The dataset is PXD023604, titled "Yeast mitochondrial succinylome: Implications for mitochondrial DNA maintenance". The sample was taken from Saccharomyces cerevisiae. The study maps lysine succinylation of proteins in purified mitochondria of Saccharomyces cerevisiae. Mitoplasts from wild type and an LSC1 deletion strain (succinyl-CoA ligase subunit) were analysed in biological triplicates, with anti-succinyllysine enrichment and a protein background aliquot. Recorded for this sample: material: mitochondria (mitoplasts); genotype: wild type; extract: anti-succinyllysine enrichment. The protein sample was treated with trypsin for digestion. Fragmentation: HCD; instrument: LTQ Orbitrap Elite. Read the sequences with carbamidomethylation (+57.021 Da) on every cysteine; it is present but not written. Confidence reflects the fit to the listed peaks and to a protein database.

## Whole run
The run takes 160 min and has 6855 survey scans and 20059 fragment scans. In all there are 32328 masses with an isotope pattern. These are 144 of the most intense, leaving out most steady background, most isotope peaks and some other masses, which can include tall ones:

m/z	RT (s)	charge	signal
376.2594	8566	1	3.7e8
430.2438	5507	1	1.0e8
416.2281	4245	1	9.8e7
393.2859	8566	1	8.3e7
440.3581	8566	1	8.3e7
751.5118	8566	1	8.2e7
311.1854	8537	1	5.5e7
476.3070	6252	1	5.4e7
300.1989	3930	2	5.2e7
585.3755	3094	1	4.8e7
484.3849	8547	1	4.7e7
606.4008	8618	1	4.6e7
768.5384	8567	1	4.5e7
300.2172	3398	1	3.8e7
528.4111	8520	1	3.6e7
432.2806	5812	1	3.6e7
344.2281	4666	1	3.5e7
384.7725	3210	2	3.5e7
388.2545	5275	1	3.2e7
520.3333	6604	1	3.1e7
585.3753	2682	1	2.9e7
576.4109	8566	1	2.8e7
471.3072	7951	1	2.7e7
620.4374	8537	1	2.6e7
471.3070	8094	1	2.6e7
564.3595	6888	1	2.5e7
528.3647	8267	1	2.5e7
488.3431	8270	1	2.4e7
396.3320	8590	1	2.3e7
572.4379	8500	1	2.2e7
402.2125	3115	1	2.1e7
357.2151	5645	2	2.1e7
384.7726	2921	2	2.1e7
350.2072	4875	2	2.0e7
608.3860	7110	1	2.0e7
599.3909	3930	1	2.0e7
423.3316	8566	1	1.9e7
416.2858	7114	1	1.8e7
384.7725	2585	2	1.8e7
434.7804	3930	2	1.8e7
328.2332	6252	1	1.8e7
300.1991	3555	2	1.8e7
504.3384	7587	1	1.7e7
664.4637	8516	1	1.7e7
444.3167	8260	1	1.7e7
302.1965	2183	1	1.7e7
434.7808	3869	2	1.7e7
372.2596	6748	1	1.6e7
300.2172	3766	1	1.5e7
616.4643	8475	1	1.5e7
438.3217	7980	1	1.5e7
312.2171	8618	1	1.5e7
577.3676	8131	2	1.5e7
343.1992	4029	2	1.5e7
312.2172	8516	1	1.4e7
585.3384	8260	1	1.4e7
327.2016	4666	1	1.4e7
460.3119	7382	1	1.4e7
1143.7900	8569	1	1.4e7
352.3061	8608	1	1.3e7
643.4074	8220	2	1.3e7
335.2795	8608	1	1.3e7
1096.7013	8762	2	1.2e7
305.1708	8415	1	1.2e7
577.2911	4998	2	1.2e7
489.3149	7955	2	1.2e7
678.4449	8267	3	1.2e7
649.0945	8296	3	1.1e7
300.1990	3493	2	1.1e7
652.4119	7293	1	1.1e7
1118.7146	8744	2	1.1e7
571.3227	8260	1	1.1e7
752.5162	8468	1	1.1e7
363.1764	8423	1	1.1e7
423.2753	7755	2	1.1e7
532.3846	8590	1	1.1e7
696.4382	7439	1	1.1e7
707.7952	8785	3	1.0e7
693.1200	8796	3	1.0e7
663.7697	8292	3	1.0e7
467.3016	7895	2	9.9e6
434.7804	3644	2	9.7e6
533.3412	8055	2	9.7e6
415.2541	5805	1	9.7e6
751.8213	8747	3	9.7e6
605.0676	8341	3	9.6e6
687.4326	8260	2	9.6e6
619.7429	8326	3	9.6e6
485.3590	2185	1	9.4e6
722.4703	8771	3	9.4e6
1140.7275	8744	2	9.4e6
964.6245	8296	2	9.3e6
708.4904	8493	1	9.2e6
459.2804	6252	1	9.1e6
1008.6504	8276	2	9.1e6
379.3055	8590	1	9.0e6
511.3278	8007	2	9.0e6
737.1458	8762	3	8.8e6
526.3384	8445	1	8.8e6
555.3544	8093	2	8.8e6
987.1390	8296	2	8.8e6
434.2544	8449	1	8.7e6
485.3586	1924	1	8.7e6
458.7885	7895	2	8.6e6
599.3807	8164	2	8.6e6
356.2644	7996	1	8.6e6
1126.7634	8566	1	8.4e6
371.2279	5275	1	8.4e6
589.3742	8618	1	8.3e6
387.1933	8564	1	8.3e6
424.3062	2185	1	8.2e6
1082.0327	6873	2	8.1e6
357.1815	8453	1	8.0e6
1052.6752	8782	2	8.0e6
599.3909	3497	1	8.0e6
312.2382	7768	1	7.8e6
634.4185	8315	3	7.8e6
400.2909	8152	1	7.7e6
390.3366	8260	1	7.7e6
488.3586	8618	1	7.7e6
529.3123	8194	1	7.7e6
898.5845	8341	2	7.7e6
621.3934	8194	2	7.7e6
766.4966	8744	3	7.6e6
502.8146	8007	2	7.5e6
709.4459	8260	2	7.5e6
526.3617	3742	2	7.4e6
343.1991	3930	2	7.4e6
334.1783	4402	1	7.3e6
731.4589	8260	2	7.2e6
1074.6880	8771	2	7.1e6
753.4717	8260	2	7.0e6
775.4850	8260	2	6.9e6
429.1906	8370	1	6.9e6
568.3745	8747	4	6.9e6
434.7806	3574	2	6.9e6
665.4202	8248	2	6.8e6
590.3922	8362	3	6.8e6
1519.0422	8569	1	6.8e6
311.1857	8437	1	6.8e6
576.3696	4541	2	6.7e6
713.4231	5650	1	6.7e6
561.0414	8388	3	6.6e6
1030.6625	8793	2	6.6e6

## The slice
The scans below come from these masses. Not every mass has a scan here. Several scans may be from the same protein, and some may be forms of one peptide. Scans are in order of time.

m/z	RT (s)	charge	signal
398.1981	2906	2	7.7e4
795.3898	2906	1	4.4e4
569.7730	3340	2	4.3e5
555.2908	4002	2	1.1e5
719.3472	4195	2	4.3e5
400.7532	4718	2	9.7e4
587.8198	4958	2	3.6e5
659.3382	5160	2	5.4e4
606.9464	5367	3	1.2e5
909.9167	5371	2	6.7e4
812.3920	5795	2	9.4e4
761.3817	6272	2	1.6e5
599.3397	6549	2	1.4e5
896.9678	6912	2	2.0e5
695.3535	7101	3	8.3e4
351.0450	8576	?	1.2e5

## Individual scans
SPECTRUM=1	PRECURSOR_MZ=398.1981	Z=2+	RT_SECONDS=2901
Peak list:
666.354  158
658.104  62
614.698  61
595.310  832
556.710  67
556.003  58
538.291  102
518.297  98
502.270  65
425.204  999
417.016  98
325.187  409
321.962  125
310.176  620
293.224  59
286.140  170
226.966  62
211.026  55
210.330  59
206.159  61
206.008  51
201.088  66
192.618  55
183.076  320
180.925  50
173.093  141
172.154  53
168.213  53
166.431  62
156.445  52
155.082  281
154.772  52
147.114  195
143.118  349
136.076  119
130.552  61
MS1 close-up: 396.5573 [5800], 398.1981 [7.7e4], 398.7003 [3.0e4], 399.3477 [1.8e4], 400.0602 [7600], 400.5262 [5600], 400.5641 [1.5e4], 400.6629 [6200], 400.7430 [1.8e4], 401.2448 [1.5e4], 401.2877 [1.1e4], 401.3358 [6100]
Interpreted peaks:
425.204  y3
595.310  y5
310.176  y2
183.076  b2-H2O
147.114  y1
286.140  int. GID
666.354  y6
173.093  a2
136.076  Y immonium
538.291  y4
201.088  b2
Top hit: EAGIDYK
Reliability: high

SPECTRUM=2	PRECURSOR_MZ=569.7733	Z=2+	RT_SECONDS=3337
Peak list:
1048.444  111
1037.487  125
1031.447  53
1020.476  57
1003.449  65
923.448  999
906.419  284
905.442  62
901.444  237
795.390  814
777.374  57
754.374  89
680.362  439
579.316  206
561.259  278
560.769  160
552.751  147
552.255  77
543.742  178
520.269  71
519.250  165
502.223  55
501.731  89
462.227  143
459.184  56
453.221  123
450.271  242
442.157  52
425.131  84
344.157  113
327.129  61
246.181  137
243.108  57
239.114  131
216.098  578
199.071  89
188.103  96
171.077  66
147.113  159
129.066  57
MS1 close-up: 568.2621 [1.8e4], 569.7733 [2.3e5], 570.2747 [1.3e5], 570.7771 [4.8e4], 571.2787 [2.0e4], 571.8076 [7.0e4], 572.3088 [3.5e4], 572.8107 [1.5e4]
Interpreted peaks:
923.448  y8
795.390  y7
216.098  b2
680.362  y6
906.419  y8-NH3
561.259  p-NH3++
450.271  y4
579.316  y5
519.250  y9++
560.769  p-H2O++
147.113  y1
462.227  y8++
246.181  y2
1037.487  y9
453.221  y8-H2O++
344.157  b3
188.103  a2
199.071  b2-NH3
905.442  y8-H2O
327.129  b3-NH3
243.108  int. NQ
777.374  y7-H2O
459.184  b4
442.157  b4-NH3
Top hit: TNQDTEGFVK
Reliability: high

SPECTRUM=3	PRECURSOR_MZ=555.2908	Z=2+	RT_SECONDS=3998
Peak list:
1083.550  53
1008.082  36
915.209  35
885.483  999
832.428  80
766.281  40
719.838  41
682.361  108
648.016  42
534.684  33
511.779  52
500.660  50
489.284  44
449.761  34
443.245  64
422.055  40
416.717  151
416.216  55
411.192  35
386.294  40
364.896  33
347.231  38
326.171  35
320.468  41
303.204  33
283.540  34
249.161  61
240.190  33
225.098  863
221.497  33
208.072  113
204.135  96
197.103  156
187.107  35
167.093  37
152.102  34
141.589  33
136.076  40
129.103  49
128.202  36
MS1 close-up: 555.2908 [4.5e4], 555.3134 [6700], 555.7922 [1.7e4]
Interpreted peaks:
885.483  y8
225.098  b2
197.103  a2
682.361  int. PEVAWV
204.135  y2
443.245  y8++
511.779  y9++
129.103  y1-H2O
489.284  y4
326.171  int. PEV
187.107  y2-NH3
303.204  y3
Top hit: SHPEVAWVGK
Reliability: high

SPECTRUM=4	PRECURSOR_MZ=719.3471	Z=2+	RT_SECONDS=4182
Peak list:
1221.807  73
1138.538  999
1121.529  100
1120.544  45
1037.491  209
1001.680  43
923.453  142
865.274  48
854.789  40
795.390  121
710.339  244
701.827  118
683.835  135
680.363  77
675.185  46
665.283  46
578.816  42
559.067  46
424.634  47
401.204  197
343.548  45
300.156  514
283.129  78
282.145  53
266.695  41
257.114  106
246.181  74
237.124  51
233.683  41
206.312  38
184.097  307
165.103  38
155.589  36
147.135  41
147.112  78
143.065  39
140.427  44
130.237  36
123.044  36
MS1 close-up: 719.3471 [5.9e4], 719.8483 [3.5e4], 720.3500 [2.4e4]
Compared with scan 2, the neutral mass is about 299.15 Da heavier. Shared peaks include scan 2's y1, y2, y6, y7, y8 and y9.
Interpreted peaks:
1138.538  y10
300.156  b2
710.339  p-H2O++
1037.491  y9
401.204  b3
923.453  y8
683.835  y11++
795.390  y7
147.112  y1
283.129  b2-NH3
680.363  y6
246.181  y2
282.145  b2-H2O
Top hit: AK[+100.0160]TNQDTEGFVK
Reliability: high

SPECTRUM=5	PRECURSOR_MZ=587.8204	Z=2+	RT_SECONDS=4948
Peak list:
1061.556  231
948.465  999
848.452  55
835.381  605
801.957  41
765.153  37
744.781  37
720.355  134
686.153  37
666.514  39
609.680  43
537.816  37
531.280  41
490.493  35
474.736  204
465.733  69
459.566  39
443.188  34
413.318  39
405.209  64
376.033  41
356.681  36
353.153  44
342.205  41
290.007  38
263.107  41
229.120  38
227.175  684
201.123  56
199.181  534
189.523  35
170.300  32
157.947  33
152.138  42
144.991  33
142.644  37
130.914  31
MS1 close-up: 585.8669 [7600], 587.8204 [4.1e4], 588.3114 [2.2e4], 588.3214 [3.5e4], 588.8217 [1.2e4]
Interpreted peaks:
948.465  y7
227.175  b2
835.381  y6
199.181  a2
1061.556  y8
474.736  y7++
720.355  y5
465.733  y7-H2O++
405.209  y3
201.123  int. ID-CO
531.280  y8++
342.205  int. LID
229.120  int. ID
Top hit: ILIDSK[+100.0160]TER
Reliability: high

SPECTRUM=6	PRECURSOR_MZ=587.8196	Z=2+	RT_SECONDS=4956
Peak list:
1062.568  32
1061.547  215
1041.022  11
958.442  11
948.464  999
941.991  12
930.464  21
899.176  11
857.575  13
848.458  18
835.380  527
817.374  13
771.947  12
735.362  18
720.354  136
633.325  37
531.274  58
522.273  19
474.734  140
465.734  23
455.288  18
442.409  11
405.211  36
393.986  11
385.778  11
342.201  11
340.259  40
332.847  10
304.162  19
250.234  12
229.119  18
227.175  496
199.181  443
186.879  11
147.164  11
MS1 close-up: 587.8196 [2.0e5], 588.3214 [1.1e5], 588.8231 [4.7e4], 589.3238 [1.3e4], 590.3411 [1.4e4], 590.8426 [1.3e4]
The same precursor as scan 5 and at about the same time. Shared peaks include scan 5's b2, y3, y5, y6, y7, y7++, y8 and y8++.
Interpreted peaks:
948.464  y7
835.380  y6
227.175  b2
199.181  a2
1061.547  y8
474.734  y7++
720.354  y5
531.274  y8++
340.259  b3
633.325  y4
405.211  y3
465.734  y7-H2O++
304.162  y2
522.273  y8-H2O++
455.288  b4
229.119  int. ID
817.374  y6-H2O
342.201  int. LID
Top hit: ILIDSK[+100.0160]TER
Reliability: high

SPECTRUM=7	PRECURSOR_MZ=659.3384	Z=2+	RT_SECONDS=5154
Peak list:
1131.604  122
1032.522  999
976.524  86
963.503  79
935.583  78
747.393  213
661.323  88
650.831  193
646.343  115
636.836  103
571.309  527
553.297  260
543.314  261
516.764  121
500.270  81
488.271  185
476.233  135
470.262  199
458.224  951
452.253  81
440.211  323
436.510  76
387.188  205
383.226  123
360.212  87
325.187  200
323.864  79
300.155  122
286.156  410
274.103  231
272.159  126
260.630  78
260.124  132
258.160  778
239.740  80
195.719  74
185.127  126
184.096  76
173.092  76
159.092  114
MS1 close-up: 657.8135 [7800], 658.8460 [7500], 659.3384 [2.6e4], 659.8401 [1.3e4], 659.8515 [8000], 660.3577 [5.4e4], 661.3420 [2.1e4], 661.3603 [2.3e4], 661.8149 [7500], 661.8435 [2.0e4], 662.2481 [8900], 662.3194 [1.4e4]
Interpreted peaks:
1032.522  y8
258.160  a2
286.156  b2
747.393  y6
387.188  int. GK[+100.0160]T
650.831  p-NH3++
1131.604  y9
516.764  y8++
646.343  y5
159.092  W immonium
500.270  y4-NH3
Top hit: WVGK[+100.0160]TEEQLK
Reliability: very low
Not ruled out: WVGKTEEQLK[+100.0160] (very low)
Same sequence; the site is what is uncertain.

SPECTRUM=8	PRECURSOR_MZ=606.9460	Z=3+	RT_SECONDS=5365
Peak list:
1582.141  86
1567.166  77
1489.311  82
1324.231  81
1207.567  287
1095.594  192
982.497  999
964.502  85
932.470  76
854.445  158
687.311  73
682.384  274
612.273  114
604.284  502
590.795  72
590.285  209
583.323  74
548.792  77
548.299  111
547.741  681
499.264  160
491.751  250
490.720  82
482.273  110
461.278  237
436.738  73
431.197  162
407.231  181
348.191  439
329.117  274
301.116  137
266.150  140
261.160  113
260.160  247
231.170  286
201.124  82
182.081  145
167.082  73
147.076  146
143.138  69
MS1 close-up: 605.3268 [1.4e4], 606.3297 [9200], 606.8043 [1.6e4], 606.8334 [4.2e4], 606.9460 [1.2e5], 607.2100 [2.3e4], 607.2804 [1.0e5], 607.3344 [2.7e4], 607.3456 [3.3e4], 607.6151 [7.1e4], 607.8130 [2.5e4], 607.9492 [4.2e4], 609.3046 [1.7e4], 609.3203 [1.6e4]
Interpreted peaks:
547.741  b10++
604.284  b11++
1207.567  b11
329.117  y2
431.197  int. PSVM[+15.9949]
182.081  y1
612.273  y5
490.720  b9++
Top hit: TGHGHVNYNNIPSVM[+15.9949]Y
Reliability: fairly high

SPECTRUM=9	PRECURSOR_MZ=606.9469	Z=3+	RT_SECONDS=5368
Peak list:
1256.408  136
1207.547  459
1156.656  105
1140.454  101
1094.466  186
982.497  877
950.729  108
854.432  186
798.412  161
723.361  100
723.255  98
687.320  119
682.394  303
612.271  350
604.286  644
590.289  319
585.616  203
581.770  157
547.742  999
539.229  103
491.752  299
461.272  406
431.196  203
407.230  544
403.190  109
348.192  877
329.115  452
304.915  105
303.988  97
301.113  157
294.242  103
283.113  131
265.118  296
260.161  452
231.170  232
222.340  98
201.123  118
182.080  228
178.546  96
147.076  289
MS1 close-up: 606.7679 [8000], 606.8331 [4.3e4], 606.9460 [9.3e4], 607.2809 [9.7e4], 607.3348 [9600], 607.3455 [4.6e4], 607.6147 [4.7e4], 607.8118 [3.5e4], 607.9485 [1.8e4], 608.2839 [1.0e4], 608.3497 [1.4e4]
The same precursor as scan 8 and at about the same time. Shared peaks include scan 8's b10++, b11, b11++, y1, y2 and y5.
Interpreted peaks:
547.742  b10++
604.286  b11++
1207.547  b11
329.115  y2
612.271  y5
265.118  y2-CH4SO
182.080  y1
431.196  int. PSVM[+15.9949]
1094.466  b10
687.320  b13-H2O++
539.229  b10-NH3++
Top hit: TGHGHVNYNNIPSVM[+15.9949]Y
Reliability: medium

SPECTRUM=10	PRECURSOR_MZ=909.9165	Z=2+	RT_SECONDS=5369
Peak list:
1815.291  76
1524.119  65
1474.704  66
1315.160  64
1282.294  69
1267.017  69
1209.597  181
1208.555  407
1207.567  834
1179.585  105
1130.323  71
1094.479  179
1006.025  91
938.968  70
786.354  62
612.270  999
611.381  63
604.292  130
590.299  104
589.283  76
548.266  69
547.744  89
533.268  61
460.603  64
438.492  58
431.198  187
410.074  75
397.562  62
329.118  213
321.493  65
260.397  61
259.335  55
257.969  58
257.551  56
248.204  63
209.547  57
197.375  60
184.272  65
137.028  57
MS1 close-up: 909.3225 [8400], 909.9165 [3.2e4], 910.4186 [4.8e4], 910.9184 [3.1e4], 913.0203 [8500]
The same neutral mass as scan 8, at another charge and at about the same time. The peaks in common include scan 8's b10++, b11, b11++, y2 and y5.
Interpreted peaks:
612.270  y5
1207.567  b11
329.118  y2
431.198  int. PSVM[+15.9949]
1094.479  b10
604.292  b11++
547.744  b10++
589.283  b6
Top hit: TGHGHVNYNNIPSVM[+15.9949]Y
Reliability: medium

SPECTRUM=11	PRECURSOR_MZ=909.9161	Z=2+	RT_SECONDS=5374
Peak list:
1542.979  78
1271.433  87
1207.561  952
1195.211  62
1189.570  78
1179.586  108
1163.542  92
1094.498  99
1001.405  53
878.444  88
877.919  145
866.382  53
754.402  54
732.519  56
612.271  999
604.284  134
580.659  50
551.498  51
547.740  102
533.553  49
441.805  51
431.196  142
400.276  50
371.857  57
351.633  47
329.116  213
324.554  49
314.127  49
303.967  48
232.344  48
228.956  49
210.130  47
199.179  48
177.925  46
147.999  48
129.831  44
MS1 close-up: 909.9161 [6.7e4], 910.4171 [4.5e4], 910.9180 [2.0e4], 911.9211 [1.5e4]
The same neutral mass as scan 8, in a different charge state and at about the same time. The peaks in common include scan 8's b10++, b11, b11++, y2 and y5.
Interpreted peaks:
612.271  y5
1207.561  b11
329.116  y2
877.919  p-CH4SO++
431.196  int. PSVM[+15.9949]
604.284  b11++
547.740  b10++
1189.570  b11-H2O
866.382  b8
Top hit: TGHGHVNYNNIPSVM[+15.9949]Y
Reliability: medium

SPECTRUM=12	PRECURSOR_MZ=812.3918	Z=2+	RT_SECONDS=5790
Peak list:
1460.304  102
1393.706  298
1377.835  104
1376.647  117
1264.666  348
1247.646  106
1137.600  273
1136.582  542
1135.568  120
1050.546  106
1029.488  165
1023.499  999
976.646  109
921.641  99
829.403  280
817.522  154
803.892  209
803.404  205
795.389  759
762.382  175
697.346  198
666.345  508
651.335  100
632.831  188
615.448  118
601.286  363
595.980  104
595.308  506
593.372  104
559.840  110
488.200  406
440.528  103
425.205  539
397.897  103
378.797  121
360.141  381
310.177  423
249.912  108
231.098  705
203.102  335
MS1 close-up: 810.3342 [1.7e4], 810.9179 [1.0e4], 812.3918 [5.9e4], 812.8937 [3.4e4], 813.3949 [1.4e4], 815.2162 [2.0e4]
Against scan 1, the neutral mass is about 828.39 Da heavier. Recurring here: scan 1's y2, y3, y5 and y6. Shifted by that mass: that scan's b2 to 1029.488 (b8 here).
Interpreted peaks:
1023.499  y8
795.389  y7
231.098  b2
1136.582  y9
425.205  y3
666.345  y6
595.308  y5
310.177  y2
488.200  b4
360.141  b3
601.286  b5
1264.666  y10
203.102  a2
1393.706  y11
829.403  b6
803.892  p-NH3++
697.346  y11++
632.831  y10++
1029.488  b8
1376.647  y11-NH3
Top hit: TEEQLK[+100.0160]EAGIDYK
Reliability: high

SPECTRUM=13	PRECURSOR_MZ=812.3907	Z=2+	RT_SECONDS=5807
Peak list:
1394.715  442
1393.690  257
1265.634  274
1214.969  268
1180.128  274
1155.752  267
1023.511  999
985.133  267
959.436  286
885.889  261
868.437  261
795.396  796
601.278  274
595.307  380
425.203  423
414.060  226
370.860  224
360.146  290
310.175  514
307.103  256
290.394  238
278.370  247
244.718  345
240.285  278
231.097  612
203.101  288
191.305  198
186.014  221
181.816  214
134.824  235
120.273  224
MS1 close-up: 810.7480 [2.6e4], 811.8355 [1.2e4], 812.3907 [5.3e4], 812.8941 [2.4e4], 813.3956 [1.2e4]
Same precursor as scan 12 and at about the same time. The peaks in common include that scan's b3, b5, y2, y3, y5, y7, y8 and y11.
Interpreted peaks:
1023.511  y8
795.396  y7
231.097  b2
310.175  y2
425.203  y3
595.307  y5
360.146  b3
203.101  a2
601.278  b5
1393.690  y11
Top hit: TEEQLK[+100.0160]EAGIDYK
Reliability: high

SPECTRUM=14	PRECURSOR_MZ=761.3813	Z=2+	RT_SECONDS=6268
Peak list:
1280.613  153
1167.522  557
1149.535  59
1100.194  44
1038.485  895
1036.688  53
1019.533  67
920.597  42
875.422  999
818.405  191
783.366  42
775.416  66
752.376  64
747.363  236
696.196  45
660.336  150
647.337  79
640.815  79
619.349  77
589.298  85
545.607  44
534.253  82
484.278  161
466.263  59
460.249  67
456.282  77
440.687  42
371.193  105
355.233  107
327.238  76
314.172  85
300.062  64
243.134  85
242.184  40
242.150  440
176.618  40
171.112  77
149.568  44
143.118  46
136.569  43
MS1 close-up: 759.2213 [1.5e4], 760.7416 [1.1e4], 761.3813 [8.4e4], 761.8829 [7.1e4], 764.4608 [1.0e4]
Interpreted peaks:
875.422  y9
1038.485  y10
1167.522  y11
242.150  b3
747.363  y7
818.405  y8
484.278  b5
1280.613  y12
660.336  y6
355.233  b4
314.172  int. ALE
589.298  y5
243.134  int. LE
647.337  b6
640.815  y12++
619.349  a6
171.112  b2
456.282  a5
327.238  a4
460.249  y4
752.376  p-H2O++
1149.535  y11-H2O
466.263  b5-H2O
143.118  a2
Top hit: GLALEYGASAEDVAR
Reliability: high

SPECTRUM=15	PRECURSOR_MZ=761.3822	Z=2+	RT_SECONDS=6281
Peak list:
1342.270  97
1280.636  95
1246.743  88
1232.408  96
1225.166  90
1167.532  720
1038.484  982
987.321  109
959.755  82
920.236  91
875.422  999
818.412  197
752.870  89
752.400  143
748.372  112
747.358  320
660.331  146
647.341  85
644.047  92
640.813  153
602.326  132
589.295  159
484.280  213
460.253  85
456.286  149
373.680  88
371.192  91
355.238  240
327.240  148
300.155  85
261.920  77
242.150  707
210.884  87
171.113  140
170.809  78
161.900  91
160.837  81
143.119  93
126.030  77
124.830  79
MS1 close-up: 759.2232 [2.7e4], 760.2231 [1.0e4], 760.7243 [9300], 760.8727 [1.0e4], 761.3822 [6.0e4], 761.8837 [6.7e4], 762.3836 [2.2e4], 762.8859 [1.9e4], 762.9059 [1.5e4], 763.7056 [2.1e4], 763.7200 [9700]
Same precursor as scan 14 and at about the same time. Recurring here: that scan's y6, y7, y8, y9, y10, y11, y12 and y12++.
Interpreted peaks:
875.422  y9
1038.484  y10
1167.532  y11
242.150  b3
747.358  y7
355.238  b4
484.280  b5
818.412  y8
589.295  y5
640.813  y12++
456.286  a5
327.240  a4
660.331  y6
171.113  b2
1280.636  y12
143.119  a2
752.870  p-NH3++
647.341  b6
460.253  y4
Top hit: GLALEYGASAEDVAR
Reliability: high

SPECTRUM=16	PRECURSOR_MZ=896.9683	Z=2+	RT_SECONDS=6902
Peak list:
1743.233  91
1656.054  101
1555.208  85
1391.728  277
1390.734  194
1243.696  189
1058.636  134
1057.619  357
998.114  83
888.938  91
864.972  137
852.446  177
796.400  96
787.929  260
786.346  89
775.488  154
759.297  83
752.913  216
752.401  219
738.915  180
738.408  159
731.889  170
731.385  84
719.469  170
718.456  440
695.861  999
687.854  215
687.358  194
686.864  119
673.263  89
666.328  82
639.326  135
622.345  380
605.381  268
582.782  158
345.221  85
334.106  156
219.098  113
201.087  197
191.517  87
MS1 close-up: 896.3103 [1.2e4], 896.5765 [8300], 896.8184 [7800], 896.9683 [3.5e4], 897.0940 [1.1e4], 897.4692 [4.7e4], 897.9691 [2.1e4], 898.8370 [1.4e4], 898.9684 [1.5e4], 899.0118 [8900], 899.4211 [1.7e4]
Interpreted peaks:
695.861  b14++
718.456  b7
622.345  b13++
1057.619  b11
1391.728  b14 isotope
605.381  b6
787.929  b16++
752.401  b15++
687.854  b14-NH3++ isotope
201.087  y2-H2O
687.358  b14-NH3++
1390.734  b14
1243.696  b13
852.446  b17++
334.106  int. GEM[+15.9949]
775.488  b8
864.972  p-CH4SO++
686.864  b14-H2O++
219.098  y2
Top hit: ILGAHIIGPNAGEM[+15.9949]IAEA
Reliability: high

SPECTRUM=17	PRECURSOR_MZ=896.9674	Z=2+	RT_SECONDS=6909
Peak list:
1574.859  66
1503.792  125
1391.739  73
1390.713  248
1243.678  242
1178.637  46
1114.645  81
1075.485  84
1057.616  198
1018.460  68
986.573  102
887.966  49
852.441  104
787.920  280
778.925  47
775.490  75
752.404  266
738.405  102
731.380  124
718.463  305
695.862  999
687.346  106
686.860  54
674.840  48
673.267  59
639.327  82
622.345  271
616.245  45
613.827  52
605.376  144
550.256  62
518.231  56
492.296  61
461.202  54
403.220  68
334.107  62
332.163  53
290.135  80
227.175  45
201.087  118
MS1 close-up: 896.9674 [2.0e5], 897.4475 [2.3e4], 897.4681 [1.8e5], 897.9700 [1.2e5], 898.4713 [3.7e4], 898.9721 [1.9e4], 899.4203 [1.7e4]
Same precursor as scan 16 and at about the same time. Shared peaks include that scan's b11, b13, b13++, b14, b14++, b15++, b16++ and b17++.
Interpreted peaks:
695.862  b14++
718.463  b7
787.920  b16++
622.345  b13++
752.404  b15++
1390.713  b14
1243.678  b13
1057.616  b11
605.376  b6
1503.792  b15
201.087  y2-H2O
687.346  b14-NH3++
852.441  b17++
986.573  b10
1075.485  y11
1114.645  b12
290.135  y3
775.490  b8
403.220  y4
1018.460  y10
1574.859  b16
334.107  int. GEM[+15.9949]
550.256  y5
492.296  b5
686.860  b14-H2O++
332.163  int. M[+15.9949]IA
613.827  b13-NH3++
887.966  p-H2O++
778.925  b16-H2O++
227.175  b2
616.245  int. PNAGEM[+15.9949]
Top hit: ILGAHIIGPNAGEM[+15.9949]IAEA
Reliability: high

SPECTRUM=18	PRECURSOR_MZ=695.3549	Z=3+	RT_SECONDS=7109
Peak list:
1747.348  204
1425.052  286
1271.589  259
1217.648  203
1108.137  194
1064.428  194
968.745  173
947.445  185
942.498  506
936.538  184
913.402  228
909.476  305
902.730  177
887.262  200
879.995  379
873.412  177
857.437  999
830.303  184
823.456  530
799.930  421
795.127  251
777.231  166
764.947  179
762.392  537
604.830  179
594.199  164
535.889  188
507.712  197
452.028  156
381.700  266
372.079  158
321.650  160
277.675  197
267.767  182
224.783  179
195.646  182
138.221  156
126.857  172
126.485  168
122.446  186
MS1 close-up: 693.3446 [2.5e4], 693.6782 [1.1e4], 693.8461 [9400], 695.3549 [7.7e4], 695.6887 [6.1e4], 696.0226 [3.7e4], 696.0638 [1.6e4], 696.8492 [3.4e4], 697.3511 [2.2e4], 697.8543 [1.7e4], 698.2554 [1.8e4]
Interpreted peaks:
857.437  y14++
762.392  y7
942.498  y16++
799.930  y13++
909.476  y8
381.700  y7++
Top hit: EAGIDYKIGK[+100.0160]FPFAANSR
Reliability: low
Not ruled out: EAGIDYK[+100.0160]IGKFPFAANSR (very low)
Same sequence; the site is what is uncertain.

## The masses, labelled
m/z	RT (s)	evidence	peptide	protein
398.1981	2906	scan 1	EAGIDYK	LPD1
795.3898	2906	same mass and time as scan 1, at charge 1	EAGIDYK	LPD1
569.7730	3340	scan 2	TNQDTEGFVK	LPD1
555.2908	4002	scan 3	SHPEVAWVGK	LPD1
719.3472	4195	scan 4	AK[+100.0160]TNQDTEGFVK	LPD1
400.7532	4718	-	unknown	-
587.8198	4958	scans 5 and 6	ILIDSK[+100.0160]TER	LPD1
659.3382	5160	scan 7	WVGK[+100.0160]TEEQLK (only a guess)	LPD1, if the peptide is right
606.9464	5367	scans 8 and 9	TGHGHVNYNNIPSVM[+15.9949]Y	LPD1
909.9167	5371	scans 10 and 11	TGHGHVNYNNIPSVM[+15.9949]Y (uncertain)	LPD1, if the peptide is right
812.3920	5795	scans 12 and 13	TEEQLK[+100.0160]EAGIDYK	LPD1
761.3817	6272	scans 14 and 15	GLALEYGASAEDVAR	LPD1
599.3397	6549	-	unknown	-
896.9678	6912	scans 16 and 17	ILGAHIIGPNAGEM[+15.9949]IAEA	LPD1
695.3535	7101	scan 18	EAGIDYKIGK[+100.0160]FPFAANSR (site uncertain)	LPD1
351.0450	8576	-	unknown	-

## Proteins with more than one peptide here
- Scans 1, 2, 3, 4, 5, 6, 8, 12, 13, 14, 15, 16, 17 and 18: 10 peptides of Dihydrolipoyl dehydrogenase, mitochondrial (LPD1, P09624). These scans cover residues 370-473 of its 499 residues. Scans 7, 9, 10 and 11 may belong here too.